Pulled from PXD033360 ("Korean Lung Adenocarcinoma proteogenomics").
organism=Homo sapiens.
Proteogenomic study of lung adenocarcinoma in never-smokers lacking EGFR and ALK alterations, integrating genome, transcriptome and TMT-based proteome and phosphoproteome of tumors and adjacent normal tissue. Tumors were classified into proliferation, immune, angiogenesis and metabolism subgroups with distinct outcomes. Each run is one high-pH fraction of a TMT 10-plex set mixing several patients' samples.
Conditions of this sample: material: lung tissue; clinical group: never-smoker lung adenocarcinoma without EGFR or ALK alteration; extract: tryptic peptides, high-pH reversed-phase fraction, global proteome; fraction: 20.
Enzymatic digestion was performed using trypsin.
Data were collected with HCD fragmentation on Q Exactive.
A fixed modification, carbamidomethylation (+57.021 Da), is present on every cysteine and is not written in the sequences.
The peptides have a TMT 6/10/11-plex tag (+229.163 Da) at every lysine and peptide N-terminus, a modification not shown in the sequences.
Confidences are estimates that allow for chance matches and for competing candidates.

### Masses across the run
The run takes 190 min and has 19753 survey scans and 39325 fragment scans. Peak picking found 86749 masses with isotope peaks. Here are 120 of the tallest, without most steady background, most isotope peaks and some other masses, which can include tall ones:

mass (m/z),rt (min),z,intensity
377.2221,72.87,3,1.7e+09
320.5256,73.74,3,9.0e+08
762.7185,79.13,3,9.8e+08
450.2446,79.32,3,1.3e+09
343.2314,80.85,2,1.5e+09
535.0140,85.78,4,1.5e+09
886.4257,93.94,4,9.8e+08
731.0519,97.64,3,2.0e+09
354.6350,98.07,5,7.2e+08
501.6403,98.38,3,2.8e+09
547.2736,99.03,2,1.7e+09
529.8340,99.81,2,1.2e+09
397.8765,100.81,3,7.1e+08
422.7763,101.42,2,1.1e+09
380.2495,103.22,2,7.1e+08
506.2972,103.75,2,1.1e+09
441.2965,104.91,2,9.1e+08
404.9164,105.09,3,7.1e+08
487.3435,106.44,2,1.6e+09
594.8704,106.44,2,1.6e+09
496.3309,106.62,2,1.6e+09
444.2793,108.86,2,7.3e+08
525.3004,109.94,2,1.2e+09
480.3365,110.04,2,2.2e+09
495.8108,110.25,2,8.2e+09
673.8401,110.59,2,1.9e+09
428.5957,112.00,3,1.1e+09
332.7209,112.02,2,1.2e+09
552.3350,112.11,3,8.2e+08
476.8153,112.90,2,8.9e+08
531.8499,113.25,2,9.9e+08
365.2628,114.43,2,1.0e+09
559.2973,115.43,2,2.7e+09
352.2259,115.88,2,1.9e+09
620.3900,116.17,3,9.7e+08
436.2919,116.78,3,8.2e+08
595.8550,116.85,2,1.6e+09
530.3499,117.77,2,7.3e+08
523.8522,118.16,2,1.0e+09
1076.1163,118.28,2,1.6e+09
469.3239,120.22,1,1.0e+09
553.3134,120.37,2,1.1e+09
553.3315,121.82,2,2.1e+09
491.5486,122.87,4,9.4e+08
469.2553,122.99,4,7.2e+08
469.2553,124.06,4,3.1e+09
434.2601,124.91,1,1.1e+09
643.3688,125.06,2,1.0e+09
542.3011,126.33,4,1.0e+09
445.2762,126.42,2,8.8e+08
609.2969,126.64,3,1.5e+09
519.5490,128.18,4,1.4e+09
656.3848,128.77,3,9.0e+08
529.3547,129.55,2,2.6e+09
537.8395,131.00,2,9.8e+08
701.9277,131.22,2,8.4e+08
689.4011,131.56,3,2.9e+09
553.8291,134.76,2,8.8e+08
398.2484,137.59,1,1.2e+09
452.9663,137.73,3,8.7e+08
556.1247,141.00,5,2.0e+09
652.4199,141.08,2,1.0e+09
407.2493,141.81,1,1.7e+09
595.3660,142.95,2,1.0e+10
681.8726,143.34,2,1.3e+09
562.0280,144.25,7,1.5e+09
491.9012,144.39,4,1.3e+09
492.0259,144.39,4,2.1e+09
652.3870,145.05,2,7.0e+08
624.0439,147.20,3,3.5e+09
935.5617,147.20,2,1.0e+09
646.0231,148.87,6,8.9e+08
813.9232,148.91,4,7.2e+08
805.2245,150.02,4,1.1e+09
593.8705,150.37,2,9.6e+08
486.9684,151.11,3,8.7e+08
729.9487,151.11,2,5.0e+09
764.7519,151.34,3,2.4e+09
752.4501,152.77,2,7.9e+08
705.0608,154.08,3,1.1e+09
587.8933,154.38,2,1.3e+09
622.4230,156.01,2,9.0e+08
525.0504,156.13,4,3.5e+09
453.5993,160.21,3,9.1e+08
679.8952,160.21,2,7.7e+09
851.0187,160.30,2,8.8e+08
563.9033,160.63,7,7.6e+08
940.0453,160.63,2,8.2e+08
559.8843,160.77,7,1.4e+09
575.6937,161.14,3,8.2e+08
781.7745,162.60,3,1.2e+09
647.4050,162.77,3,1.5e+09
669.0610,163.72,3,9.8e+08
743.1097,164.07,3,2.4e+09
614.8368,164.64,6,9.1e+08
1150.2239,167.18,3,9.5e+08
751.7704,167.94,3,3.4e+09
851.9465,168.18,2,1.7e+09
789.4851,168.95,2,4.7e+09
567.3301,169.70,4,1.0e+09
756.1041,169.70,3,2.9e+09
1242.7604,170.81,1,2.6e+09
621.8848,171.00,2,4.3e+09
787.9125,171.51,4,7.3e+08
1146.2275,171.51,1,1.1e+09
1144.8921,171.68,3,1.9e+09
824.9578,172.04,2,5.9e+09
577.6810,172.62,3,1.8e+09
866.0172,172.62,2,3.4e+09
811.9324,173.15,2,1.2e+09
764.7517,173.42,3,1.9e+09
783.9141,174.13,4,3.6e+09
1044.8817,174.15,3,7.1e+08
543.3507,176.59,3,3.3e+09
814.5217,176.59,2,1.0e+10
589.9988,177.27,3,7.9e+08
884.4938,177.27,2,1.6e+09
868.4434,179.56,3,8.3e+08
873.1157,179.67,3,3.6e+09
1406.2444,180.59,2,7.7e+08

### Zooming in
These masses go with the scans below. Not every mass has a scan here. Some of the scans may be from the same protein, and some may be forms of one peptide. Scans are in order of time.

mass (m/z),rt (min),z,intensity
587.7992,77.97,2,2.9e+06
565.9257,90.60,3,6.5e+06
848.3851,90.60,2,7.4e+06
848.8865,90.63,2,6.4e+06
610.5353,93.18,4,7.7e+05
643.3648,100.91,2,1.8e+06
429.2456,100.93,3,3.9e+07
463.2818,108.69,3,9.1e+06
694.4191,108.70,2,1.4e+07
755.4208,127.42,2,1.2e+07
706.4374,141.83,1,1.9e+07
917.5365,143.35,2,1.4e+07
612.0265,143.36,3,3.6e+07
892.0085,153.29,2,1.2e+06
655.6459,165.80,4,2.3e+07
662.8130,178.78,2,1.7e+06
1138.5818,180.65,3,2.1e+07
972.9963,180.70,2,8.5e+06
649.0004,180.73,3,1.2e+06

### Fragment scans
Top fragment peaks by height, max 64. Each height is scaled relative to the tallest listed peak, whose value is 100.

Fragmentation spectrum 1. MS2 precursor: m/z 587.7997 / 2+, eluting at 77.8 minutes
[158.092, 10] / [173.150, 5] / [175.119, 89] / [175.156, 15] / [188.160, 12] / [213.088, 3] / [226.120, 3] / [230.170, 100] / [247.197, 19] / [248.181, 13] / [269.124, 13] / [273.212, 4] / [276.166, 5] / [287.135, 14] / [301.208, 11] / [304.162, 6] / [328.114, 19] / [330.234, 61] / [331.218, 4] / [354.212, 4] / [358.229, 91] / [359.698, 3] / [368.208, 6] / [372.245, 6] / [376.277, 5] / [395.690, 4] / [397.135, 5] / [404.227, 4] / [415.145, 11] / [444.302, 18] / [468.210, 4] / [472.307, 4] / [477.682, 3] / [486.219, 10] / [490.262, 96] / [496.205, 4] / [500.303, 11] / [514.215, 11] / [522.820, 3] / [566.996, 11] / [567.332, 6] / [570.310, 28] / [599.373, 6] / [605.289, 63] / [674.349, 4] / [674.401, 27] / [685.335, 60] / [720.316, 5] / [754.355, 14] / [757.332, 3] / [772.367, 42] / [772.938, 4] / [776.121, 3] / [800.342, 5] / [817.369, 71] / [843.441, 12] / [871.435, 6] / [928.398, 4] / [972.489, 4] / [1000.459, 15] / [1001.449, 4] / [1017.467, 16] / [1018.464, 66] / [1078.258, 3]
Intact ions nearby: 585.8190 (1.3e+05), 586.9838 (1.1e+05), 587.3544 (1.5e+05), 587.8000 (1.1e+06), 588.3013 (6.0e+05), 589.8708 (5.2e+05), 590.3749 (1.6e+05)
Proposed sequence: QPDDSVER - secure
Source protein: Tyrosine--tRNA ligase, mitochondrial (YARS2, Q9Y2Z4)
Fragment matches: 230.170 tag ion, 490.262 y4, 358.229 b1, 175.119 y1, 817.369 y7, 605.289 y5, 330.234 a1, 685.335 b4, 772.367 b5, 570.310 b3, 328.114 internal-PDD, 754.355 b5-H2O, 287.135 y2-NH3, 843.441 a6, 415.145 internal-PDDS, 514.215 internal-PDDSV, 158.092 y1-NH3, 871.435 b6, 304.162 y2, 720.316 y6, 800.342 y7-NH3, 213.088 internal-PD

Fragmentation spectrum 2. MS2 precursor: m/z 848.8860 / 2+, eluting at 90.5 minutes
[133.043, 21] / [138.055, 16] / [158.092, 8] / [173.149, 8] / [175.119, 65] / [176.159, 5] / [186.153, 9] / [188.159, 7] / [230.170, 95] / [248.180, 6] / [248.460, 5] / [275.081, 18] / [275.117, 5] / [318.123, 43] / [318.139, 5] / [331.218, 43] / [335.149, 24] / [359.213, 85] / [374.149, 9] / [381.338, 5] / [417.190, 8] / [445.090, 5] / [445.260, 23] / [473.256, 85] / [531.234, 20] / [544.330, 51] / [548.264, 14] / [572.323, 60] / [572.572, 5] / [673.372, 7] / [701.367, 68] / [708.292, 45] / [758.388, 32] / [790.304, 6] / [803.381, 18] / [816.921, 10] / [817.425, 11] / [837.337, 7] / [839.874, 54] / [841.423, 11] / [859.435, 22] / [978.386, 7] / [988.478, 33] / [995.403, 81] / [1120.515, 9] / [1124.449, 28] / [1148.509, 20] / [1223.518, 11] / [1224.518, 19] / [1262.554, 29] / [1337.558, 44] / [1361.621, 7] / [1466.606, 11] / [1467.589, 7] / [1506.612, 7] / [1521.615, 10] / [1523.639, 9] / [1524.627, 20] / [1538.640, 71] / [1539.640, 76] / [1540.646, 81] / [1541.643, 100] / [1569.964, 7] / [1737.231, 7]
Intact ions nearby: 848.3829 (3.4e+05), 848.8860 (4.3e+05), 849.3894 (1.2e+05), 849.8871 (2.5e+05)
Proposed sequence: ENVEGTECNVCR with an M+1 precursor - secure
Source protein: Laminin subunit alpha-3 (LAMA3, Q16787)
Fragment matches: 230.170 tag ion, 359.213 b1, 473.256 b2, 995.403 y8, 701.367 b4, 175.119 y1, 572.323 b3, 839.874 precursor-NH3^2, 544.330 a3, 708.292 y5, 1337.558 y11, 318.123 y2-NH3, 331.218 a1, 988.478 b7, 758.388 b5, 1262.554 b9, 1124.449 y9, 335.149 y2, 445.260 a2, 859.435 b6, 133.043 immonium C(cam), 531.234 y4-NH3, 1148.509 b8, 1224.518 y10 isotope, 275.081 internal-CN, 548.264 y4, 1223.518 y10, 841.423 b6-H2O, 1120.515 a8, 374.149 internal-CNV, 158.092 y1-NH3, 417.190 y3-NH3, 978.386 y8-NH3, 673.372 a4, 837.337 y6, 1361.621 b10

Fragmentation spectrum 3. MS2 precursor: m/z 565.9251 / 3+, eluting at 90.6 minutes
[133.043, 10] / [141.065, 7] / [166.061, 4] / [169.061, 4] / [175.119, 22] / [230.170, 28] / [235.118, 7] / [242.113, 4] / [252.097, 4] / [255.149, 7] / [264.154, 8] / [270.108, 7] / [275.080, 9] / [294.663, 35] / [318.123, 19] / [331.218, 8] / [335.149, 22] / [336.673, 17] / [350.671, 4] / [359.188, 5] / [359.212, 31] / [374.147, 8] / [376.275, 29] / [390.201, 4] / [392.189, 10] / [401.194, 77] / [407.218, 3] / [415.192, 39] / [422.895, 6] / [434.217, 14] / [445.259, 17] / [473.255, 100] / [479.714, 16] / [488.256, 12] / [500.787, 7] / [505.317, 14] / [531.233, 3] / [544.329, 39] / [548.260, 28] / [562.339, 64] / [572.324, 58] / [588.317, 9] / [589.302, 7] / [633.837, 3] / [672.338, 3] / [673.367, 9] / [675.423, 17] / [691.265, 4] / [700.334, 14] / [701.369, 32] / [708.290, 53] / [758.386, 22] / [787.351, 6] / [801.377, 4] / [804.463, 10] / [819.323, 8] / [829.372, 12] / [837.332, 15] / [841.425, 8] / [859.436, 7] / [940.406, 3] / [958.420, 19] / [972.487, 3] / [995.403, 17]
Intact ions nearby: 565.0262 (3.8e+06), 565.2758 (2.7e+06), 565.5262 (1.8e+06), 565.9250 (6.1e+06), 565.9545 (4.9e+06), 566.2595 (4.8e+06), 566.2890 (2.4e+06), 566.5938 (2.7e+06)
Proposed sequence: ENVEGTECNVCR - secure
Source protein: Laminin subunit alpha-3 (LAMA3, Q16787)
Fragment matches: 473.255 b2, 572.324 b3, 708.290 y5, 544.329 a3, 701.369 b4, 359.212 b1, 230.170 tag ion, 548.260 y4, 175.119 y1, 335.149 y2, 758.386 b5, 318.123 y2-NH3, 995.403 y8, 445.259 a2, 837.332 y6, 434.217 y3, 133.043 immonium C(cam), 275.080 internal-CN, 673.367 a4, 331.218 a1, 841.425 b6-H2O, 819.323 y6-H2O, 374.147 internal-CNV, 859.436 b6, 691.265 y5-NH3, 531.233 y4-NH3

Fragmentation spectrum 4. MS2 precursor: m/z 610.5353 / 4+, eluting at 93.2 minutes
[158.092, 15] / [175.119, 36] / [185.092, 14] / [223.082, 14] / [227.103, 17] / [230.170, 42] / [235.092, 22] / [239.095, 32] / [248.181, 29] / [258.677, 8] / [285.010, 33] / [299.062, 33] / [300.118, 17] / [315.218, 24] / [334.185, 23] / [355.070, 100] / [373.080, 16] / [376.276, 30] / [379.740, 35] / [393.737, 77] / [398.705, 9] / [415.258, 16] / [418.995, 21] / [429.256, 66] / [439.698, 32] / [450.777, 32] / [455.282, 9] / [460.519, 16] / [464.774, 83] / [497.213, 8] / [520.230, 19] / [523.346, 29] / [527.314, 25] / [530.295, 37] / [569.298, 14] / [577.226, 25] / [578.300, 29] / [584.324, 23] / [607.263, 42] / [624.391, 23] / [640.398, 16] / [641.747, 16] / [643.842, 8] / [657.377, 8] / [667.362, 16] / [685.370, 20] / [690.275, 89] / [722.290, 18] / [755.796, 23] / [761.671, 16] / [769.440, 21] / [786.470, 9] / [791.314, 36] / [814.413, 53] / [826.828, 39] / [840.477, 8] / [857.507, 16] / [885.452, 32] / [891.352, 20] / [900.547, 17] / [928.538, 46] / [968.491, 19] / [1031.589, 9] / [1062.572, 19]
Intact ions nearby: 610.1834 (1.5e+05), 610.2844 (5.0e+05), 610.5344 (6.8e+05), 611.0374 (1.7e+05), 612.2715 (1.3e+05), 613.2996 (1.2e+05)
Proposed sequence: RGTIEAAMPECDRDSGQCR with an M+1 precursor - secure
Source protein: Laminin subunit alpha-3 (LAMA3, Q16787)
Fragment matches: 690.275 y11^2, 464.774 b7^2, 393.737 b5^2, 429.256 b6^2, 928.538 b7, 230.170 tag ion, 607.263 y5, 826.828 y14^2, 530.295 b8^2, 175.119 y1, 791.314 y13^2, 439.698 y7^2, 527.314 b3-NH3, 577.226 y9^2, 755.796 y12^2, 769.440 b5-NH3, 891.352 y15^2, 520.230 y4, 722.290 y6, 900.547 a7, 227.103 internal-PE, 857.507 b6, 460.519 y11^3, 640.398 b4-NH3, 641.747 y10^2, 158.092 y1-NH3, 786.470 b5, 840.477 b6-NH3, 497.213 y8^2

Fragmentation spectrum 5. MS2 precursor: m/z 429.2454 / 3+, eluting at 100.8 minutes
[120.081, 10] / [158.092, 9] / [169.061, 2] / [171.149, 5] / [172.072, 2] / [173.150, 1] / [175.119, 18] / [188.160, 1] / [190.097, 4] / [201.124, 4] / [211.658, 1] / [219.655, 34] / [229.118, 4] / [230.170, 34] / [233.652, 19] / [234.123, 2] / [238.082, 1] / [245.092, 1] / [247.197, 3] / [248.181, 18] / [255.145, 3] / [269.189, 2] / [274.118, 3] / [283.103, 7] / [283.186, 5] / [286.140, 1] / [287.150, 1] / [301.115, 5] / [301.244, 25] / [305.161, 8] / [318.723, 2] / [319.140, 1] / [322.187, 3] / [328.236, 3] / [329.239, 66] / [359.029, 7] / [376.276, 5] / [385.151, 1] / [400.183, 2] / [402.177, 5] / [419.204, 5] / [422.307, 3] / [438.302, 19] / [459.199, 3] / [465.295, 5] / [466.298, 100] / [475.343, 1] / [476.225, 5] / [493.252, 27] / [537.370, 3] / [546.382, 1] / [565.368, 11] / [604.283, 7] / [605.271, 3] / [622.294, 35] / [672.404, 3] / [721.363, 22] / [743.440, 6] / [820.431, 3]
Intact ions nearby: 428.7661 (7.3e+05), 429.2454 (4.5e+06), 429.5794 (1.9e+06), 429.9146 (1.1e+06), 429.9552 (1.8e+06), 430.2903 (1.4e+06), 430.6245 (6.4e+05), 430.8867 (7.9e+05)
Proposed sequence: VHVVEGNFR - secure
Source protein: Laminin subunit alpha-3 (LAMA3, Q16787)
Fragment matches: 466.298 b2, 329.239 b1, 622.294 y5, 230.170 tag ion, 493.252 y4, 301.244 a1, 721.363 y6, 233.652 b2^2, 438.302 a2, 175.119 y1, 565.368 b3, 120.081 immonium F, 158.092 y1-NH3, 305.161 y2-NH3, 283.103 internal-EGN-H2O, 604.283 y5-H2O, 419.204 y3-NH3, 283.186 b3^2, 476.225 y4-NH3, 301.115 internal-EGN, 201.124 internal-VE-CO, 229.118 internal-VE, 322.187 y2, 537.370 a3, 605.271 y5-NH3, 820.431 y7, 172.072 internal-GN, 400.183 internal-VEGN, 319.140 internal-GNF, 286.140 internal-VEG

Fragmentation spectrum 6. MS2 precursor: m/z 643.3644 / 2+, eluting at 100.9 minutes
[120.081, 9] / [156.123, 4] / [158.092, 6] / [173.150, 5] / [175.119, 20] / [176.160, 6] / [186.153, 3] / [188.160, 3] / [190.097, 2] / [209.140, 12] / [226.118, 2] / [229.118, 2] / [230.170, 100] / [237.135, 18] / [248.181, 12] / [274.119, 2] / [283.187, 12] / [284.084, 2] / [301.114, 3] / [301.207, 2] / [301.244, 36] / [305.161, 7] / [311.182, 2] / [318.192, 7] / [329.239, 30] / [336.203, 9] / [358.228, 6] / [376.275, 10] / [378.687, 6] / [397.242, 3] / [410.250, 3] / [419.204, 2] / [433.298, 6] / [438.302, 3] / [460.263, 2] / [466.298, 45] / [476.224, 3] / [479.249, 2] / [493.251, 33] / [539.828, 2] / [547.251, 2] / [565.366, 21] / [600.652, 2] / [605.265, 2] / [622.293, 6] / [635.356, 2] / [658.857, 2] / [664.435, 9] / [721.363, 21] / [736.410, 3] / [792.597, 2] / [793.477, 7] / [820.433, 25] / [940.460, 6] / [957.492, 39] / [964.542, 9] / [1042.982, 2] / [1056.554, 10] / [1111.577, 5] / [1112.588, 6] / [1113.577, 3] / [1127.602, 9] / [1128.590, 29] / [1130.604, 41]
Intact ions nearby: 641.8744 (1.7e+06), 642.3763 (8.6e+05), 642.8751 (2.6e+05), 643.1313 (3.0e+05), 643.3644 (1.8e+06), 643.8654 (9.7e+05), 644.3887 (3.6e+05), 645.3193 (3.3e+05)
Same neutral mass as scan 5, in a different charge state and at about the same time. The peaks in common include that scan's b1, b2, b3, y1, y4, y5, y6 and y7.
Proposed sequence: VHVVEGNFR - secure
Source protein: Laminin subunit alpha-3 (LAMA3, Q16787)
Fragment matches: 230.170 tag ion, 466.298 b2, 957.492 y8, 301.244 a1, 493.251 y4, 329.239 b1, 820.433 y7, 565.366 b3, 721.363 y6, 175.119 y1, 237.135 internal-HV, 209.140 internal-HV-CO, 120.081 immonium F, 964.542 b7, 664.435 b4, 336.203 internal-HVV, 305.161 y2-NH3, 793.477 b5, 622.293 y5, 940.460 y8-NH3, 158.092 y1-NH3, 438.302 a2, 476.224 y4-NH3, 301.114 internal-EGN, 397.242 b5^2, 479.249 y8^2, 229.118 internal-VE, 605.265 y5-NH3, 419.204 y3-NH3

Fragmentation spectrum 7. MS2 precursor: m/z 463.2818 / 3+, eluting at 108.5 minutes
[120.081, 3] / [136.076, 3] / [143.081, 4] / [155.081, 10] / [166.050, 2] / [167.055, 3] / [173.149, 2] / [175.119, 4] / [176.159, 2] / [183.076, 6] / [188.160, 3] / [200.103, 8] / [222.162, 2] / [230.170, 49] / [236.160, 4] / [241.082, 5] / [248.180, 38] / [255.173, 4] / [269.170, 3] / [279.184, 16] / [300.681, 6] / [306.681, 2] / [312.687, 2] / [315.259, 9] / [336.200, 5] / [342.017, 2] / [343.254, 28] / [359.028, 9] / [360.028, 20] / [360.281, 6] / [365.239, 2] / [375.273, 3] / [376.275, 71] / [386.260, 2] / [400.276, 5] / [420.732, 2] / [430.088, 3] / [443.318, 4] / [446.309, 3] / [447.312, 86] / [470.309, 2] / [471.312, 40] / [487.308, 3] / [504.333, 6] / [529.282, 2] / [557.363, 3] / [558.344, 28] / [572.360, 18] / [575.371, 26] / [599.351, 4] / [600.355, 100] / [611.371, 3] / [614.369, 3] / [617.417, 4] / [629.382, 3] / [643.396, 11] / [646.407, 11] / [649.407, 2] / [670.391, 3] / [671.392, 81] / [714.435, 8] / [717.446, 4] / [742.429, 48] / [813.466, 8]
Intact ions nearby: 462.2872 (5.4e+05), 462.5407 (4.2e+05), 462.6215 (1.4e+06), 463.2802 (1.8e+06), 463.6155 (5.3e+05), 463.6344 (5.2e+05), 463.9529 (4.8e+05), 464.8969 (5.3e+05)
Proposed sequence: LQEAAAQAK - secure
Source protein: Laminin subunit alpha-3 (LAMA3, Q16787)
Fragment matches: 600.355 b3, 447.312 y2, 671.392 b4, 376.275 y1, 230.170 tag ion, 742.429 b5, 471.312 b2, 558.344 y3-NH3, 343.254 b1, 575.371 y3, 572.360 a3, 646.407 y4, 643.396 a4, 315.259 a1, 714.435 a5, 200.103 internal-AQ, 813.466 b6, 717.446 y5, 143.081 internal-AA, 443.318 a2, 629.382 y4-NH3, 557.363 y3-H2O

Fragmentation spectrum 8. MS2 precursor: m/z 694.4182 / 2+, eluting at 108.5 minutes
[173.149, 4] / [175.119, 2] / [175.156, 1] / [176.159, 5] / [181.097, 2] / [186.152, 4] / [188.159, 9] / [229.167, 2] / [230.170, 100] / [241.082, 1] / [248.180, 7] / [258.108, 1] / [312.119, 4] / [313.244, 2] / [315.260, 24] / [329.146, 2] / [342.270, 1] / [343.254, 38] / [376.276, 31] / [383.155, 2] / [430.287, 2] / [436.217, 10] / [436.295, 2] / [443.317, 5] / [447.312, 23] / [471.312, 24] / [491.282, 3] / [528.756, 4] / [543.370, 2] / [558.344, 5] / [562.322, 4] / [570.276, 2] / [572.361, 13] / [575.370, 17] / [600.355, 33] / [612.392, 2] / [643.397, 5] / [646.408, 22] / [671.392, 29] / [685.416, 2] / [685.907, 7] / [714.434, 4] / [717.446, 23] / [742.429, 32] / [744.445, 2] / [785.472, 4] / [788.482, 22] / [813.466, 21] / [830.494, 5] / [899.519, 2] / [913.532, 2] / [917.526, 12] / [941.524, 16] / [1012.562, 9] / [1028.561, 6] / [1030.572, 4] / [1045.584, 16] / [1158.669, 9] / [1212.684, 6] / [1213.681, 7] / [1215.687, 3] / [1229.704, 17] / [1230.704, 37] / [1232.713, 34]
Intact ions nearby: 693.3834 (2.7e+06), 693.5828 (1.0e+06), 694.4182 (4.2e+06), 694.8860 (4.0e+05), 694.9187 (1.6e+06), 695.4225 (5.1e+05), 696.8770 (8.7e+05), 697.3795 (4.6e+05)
Same neutral mass as scan 7, at another charge and at about the same time. Shared peaks include scan 7's b4, b5, b6, y1, y2, y3, y4 and y5.
Proposed sequence: LQEAAAQAK - secure
Source protein: Laminin subunit alpha-3 (LAMA3, Q16787)
Fragment matches: 230.170 tag ion, 343.254 b1, 600.355 b3, 742.429 b5, 376.276 y1, 671.392 b4, 315.260 a1, 471.312 b2, 717.446 y5, 447.312 y2, 646.408 y4, 788.482 y6, 813.466 b6, 575.370 y3, 1045.584 y8, 941.524 b7, 572.361 a3, 917.526 y7, 1012.562 b8, 685.907 precursor-NH3^2, 1028.561 y8-NH3, 558.344 y3-NH3, 643.397 a4, 443.317 a2, 714.434 a5, 785.472 a6, 430.287 y2-NH3, 913.532 a7, 329.146 internal-QEA, 685.416 precursor-H2O^2, 899.519 y7-H2O, 258.108 internal-QE

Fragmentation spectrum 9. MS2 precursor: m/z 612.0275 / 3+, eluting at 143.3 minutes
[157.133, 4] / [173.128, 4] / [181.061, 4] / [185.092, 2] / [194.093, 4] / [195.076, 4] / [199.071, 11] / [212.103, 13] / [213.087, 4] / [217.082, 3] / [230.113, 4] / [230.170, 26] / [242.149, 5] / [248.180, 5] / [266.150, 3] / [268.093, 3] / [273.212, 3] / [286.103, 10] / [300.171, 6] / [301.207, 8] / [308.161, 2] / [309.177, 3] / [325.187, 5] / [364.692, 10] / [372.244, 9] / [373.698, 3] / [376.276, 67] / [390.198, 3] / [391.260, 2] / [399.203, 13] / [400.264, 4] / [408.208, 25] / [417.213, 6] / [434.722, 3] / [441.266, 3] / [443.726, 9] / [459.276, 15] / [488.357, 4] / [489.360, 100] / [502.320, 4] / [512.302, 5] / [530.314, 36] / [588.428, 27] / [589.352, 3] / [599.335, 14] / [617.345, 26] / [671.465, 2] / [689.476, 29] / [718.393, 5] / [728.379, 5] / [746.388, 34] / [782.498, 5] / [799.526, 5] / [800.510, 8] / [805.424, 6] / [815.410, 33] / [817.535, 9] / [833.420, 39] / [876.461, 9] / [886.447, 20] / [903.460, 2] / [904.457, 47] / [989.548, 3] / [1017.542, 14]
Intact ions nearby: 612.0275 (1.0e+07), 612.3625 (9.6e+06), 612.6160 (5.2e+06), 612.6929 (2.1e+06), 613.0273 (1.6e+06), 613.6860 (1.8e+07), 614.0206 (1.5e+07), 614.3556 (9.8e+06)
Proposed sequence: AASASESALQTVIK - secure
Source protein: Laminin subunit alpha-3 (LAMA3, Q16787)
Fragment matches: 489.360 y2, 376.276 y1, 904.457 b8, 833.420 b7, 530.314 b4, 746.388 b6, 815.410 b7-H2O, 689.476 y4, 588.428 y3, 617.345 b5, 230.170 tag ion, 886.447 b8-H2O, 459.276 b3, 599.335 b5-H2O, 1017.542 b9, 212.103 internal-QT-H2O, 199.071 internal-SE-H2O, 372.244 b2, 876.461 a8, 817.535 y5, 800.510 y5-NH3, 301.207 b1, 805.424 a7, 242.149 internal-LQ, 512.302 b4-H2O, 718.393 a6, 799.526 y5-H2O, 728.379 b6-H2O, 230.113 internal-QT, 502.320 a4, 400.264 y5-H2O^2, 589.352 a5, 273.212 a1, 441.266 b3-H2O, 989.548 a9, 217.082 internal-SE, 671.465 y4-H2O

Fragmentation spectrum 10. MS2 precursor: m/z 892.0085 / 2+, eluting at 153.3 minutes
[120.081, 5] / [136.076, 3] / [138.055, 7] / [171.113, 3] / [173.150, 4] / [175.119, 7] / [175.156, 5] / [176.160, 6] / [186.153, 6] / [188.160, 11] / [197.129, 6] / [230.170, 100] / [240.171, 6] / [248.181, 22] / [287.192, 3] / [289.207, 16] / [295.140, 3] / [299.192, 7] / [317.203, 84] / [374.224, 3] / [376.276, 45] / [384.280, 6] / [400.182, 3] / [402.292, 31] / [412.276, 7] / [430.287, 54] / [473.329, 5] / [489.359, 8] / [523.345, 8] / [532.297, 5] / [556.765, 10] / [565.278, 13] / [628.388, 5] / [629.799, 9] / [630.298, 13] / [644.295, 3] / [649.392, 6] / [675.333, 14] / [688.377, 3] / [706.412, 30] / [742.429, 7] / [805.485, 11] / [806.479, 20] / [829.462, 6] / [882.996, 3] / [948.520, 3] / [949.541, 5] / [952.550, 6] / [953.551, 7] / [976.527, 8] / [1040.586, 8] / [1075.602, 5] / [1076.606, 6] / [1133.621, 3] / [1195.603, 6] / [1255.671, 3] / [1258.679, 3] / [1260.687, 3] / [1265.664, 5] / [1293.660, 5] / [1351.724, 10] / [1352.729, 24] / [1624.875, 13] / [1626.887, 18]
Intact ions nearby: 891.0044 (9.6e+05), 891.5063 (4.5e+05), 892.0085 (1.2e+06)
Proposed sequence: SLPTNSFVGCLK with an M+2 precursor - secure
Source protein: Laminin subunit alpha-3 (LAMA3, Q16787)
Fragment matches: 230.170 tag ion, 317.203 b1, 430.287 b2, 376.276 y1, 402.292 a2, 706.412 y4, 1352.729 y10 isotope, 289.207 a1, 805.485 y5, 1351.724 y10, 489.359 y2, 976.527 b7, 742.429 b5, 953.551 y6 isotope, 412.276 b2-H2O, 829.462 b6, 649.392 y3, 1076.606 b8 isotope, 952.550 y6, 1075.602 b8, 120.081 immonium F, 628.388 b4, 400.182 internal-PTNS

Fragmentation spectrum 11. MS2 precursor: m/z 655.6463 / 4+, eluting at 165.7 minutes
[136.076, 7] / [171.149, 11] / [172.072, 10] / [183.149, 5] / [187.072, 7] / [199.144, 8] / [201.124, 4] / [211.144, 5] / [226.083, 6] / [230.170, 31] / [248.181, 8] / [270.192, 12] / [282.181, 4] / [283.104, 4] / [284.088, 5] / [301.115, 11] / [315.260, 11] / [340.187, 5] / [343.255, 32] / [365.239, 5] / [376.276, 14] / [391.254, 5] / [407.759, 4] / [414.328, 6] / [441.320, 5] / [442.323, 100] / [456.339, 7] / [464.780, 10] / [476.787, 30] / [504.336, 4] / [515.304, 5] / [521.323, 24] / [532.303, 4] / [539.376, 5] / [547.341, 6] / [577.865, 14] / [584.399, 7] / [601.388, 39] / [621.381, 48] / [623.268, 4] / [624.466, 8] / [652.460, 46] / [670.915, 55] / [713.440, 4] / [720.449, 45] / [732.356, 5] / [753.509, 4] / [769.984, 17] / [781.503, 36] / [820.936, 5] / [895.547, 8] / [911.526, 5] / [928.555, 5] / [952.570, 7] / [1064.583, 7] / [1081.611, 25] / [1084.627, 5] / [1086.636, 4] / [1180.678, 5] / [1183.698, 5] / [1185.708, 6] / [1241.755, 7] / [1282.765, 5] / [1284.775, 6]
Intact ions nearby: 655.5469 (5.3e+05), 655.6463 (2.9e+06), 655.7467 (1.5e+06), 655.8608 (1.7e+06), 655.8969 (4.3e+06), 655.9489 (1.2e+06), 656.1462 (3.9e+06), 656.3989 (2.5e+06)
Proposed sequence: IVPLENGEVVVSLINGRPGAK - secure
Source protein: Laminin subunit alpha-3 (LAMA3, Q16787)
Fragment matches: 442.323 b2, 670.915 y11^2, 621.381 y10^2, 652.460 b4, 720.449 y12^2, 601.388 y4, 781.503 b5, 343.255 b1, 230.170 tag ion, 1081.611 b8, 521.323 y8^2, 769.984 y13^2, 376.276 y1, 577.865 y9^2, 301.115 internal-ENG, 171.149 internal-VV-CO, 315.260 a1, 464.780 y7^2, 172.072 internal-NG, 199.144 internal-VV, 624.466 a4, 895.547 b6, 187.072 internal-GE, 1241.755 y10, 1064.583 b8-NH3, 952.570 b7, 414.328 a2, 340.187 internal-PLE, 1180.678 b9, 911.526 y7-NH3, 539.376 b3, 928.555 y7, 211.144 internal-PL, 183.149 internal-PL-CO, 407.759 y6^2, 753.509 a5, 201.124 internal-SL, 504.336 y3, 283.104 internal-ENG-H2O

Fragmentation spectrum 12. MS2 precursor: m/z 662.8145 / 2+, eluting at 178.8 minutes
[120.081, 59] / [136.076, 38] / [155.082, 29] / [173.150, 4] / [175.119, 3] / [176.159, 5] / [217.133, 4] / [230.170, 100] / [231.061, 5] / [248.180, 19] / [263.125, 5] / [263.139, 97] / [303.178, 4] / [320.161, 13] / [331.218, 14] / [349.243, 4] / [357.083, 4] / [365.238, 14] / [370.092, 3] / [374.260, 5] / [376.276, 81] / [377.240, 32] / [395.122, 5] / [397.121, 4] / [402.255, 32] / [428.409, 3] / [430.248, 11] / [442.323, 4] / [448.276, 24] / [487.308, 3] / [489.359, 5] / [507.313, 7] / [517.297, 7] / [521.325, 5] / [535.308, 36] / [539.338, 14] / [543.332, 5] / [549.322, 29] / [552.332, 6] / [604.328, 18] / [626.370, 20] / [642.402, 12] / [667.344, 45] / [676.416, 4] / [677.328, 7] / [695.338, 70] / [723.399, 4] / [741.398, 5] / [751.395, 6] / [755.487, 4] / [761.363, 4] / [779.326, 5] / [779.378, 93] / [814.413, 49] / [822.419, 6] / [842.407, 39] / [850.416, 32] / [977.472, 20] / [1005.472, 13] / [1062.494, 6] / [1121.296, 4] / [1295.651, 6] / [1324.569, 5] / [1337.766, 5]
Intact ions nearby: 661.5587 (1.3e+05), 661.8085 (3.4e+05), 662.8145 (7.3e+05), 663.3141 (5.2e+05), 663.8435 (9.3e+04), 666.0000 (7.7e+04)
Proposed sequence: FASCFYGPF - secure
Source protein: Delta-aminolevulinic acid dehydratase (ALAD, P13716)
Fragment matches: 230.170 tag ion, 263.139 y2, 695.338 b4, 120.081 immonium F, 814.413 a5, 667.344 a4, 842.407 b5, 136.076 immonium Y, 535.308 b3, 377.240 b1, 448.276 b2, 977.472 a6, 1005.472 b6, 320.161 y3, 507.313 a3, 517.297 b3-H2O, 677.328 b4-H2O, 1062.494 b7, 349.243 a1

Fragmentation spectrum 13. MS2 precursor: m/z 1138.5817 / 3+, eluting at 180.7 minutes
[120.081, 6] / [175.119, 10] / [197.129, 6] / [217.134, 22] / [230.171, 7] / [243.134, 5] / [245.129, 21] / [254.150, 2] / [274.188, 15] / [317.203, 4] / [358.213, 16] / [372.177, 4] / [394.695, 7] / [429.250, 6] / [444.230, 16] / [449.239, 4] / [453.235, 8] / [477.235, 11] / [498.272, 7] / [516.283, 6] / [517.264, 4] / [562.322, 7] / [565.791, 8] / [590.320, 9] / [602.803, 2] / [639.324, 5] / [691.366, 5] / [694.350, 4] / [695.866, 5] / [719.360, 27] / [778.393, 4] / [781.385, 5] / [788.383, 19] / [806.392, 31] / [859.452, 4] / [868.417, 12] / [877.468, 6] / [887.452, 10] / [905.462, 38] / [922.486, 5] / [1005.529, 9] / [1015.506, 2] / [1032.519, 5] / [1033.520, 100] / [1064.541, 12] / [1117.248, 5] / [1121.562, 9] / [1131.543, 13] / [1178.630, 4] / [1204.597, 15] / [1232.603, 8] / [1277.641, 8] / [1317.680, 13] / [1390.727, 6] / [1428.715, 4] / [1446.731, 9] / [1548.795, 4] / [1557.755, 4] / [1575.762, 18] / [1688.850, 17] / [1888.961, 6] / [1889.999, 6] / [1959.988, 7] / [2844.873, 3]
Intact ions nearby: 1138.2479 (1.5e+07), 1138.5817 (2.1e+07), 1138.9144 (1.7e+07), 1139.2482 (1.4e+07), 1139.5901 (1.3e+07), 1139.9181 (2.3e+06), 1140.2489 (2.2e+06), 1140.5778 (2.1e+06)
Proposed sequence: SCLESVQPFLASILEELM[Oxidation]GPVSSGFSEVR - secure
Source protein: Protein Niban 1 (NIBAN1, Q9BZQ8)
Fragment matches: 1033.520 b7, 905.462 b6, 806.392 b5, 719.360 b4, 217.134 internal-PF-CO, 245.129 internal-PF, 788.383 b5-H2O, 1575.762 y15-CH4SO, 1688.850 y16-CH4SO, 358.213 internal-PFL, 274.188 y2, 1204.597 y12-CH4SO, 1317.680 y13-CH4SO, 868.417 y8, 1064.541 y10, 477.235 b2, 175.119 y1, 887.452 b6-H2O, 1446.731 y14-CH4SO, 1121.562 y11, 1005.529 a7, 590.320 b3, 1277.641 b9, 230.171 tag ion, 562.322 a3, 877.468 a6, 1888.961 y18-CH4SO, 516.283 internal-PFLAS, 429.250 internal-PFLA, 197.129 internal-PV, 1390.727 b10, 120.081 immonium F, 781.385 y7, 243.134 internal-LE, 1117.248 precursor-CH4SO^3, 691.366 a4, 449.239 a2, 317.203 b1, 1548.795 b12, 372.177 internal-LEE, 778.393 a5, 694.350 y6, 254.150 internal-GPV, 1015.506 b7-H2O

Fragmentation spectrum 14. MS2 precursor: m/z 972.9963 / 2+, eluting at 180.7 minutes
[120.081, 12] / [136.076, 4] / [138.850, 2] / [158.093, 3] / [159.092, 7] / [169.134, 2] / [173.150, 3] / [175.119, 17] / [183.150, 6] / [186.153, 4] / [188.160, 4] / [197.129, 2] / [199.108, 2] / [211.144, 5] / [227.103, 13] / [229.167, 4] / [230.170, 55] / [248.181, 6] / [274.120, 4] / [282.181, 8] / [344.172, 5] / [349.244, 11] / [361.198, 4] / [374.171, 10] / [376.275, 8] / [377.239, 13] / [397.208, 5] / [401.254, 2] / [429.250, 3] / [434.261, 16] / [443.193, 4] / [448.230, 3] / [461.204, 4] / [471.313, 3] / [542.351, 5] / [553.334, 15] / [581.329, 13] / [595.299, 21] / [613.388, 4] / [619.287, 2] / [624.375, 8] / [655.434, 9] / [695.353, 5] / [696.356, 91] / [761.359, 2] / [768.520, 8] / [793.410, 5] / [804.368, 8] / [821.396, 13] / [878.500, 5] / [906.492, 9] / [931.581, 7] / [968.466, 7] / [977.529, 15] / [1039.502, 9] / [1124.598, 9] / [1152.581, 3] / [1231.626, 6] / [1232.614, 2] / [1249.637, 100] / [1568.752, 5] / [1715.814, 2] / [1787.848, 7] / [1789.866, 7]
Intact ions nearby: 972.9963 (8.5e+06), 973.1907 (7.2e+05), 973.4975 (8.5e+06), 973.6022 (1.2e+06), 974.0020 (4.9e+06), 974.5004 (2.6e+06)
Proposed sequence: FGFDPLAFPEFSWR - secure
Source protein: Laminin subunit alpha-3 (LAMA3, Q16787)
Fragment matches: 1249.637 y10, 696.356 b4, 230.170 tag ion, 595.299 y4, 175.119 y1, 434.261 b2, 977.529 b7, 553.334 a3, 227.103 internal-PE, 821.396 y6, 377.239 b1, 581.329 b3, 120.081 immonium F, 349.244 a1, 374.171 internal-FPE, 906.492 b6, 1124.598 b8, 1039.502 y8, 804.368 y6-NH3, 282.181 internal-PLA, 159.092 immonium W, 968.466 y7, 183.150 internal-PL-CO, 1231.626 y10-H2O, 397.208 internal-DPLA, 793.410 b5, 1568.752 y13, 878.500 a6, 211.144 internal-PL, 344.172 y2-NH3, 461.204 internal-PEFS, 361.198 y2, 274.120 internal-SW, 158.093 y1-NH3, 448.230 y3, 429.250 internal-PLAF, 1152.581 y9, 199.108 internal-PE-CO, 1232.614 y10-NH3

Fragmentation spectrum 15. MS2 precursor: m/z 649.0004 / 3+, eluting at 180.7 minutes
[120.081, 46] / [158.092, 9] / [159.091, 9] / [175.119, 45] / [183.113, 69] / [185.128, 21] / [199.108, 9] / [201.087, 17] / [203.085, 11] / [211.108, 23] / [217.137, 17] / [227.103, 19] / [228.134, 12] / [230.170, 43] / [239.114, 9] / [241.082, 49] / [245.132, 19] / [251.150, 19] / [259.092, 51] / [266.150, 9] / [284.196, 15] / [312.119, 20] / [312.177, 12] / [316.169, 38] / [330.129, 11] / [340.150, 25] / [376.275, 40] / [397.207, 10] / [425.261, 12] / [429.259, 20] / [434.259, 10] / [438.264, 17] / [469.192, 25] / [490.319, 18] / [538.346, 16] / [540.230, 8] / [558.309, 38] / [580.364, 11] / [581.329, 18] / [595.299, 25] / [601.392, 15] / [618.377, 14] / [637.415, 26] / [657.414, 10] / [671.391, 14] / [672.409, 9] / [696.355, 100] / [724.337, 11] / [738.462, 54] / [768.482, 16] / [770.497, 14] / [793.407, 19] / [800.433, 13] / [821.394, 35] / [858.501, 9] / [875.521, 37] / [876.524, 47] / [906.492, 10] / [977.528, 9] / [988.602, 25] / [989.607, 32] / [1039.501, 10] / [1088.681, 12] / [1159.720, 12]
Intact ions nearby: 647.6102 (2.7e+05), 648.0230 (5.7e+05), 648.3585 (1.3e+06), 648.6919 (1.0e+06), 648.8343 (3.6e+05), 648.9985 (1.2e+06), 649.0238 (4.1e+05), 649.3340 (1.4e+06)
Same neutral mass as scan 14, in a different charge state and at about the same time. Shared peaks include that scan's b4, b5, b6, b7, y1, y4, y6 and y8.
Proposed sequence: FGFDPLAFPEFSWR - secure
Source protein: Laminin subunit alpha-3 (LAMA3, Q16787)
Fragment matches: 696.355 b4, 120.081 immonium F, 175.119 y1, 230.170 tag ion, 821.394 y6, 595.299 y4, 793.407 b5, 581.329 b3, 724.337 y5, 434.259 b2, 906.492 b6, 397.207 internal-DPLA, 1039.501 y8, 159.091 immonium W, 158.092 y1-NH3, 977.528 b7

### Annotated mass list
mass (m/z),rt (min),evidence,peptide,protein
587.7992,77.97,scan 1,QPDDSVER,YARS2
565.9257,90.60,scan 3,ENVEGTECNVCR,LAMA3
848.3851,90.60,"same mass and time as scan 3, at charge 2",ENVEGTECNVCR,LAMA3
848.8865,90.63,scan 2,ENVEGTECNVCR with an M+1 precursor,LAMA3
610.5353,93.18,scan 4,RGTIEAAMPECDRDSGQCR with an M+1 precursor,LAMA3
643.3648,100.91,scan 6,VHVVEGNFR,LAMA3
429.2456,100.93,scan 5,VHVVEGNFR,LAMA3
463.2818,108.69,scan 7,LQEAAAQAK,LAMA3
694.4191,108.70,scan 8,LQEAAAQAK,LAMA3
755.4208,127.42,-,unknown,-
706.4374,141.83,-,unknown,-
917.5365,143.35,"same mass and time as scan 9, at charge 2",AASASESALQTVIK,LAMA3
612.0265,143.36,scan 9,AASASESALQTVIK,LAMA3
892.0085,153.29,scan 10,SLPTNSFVGCLK with an M+2 precursor,LAMA3
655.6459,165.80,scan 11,IVPLENGEVVVSLINGRPGAK,LAMA3
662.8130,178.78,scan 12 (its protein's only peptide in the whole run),FASCFYGPF,ALAD (rests on one peptide)
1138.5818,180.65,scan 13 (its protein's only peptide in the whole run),SCLESVQPFLASILEELM[Oxidation]GPVSSGFSEVR,NIBAN1 (rests on one peptide)
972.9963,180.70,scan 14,FGFDPLAFPEFSWR,LAMA3
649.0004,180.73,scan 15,FGFDPLAFPEFSWR,LAMA3

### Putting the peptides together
- Scans 2, 3, 4, 5, 6, 7, 8, 9, 10, 11, 14 and 15: 8 peptides of Laminin subunit alpha-3 (LAMA3, Q16787). These scans cover residues 221-241, 746-759, 1361-1379, 1428-1439, 1585-1593, 2042-2050, 2196-2209 and 3118-3129 of its 3333 residues.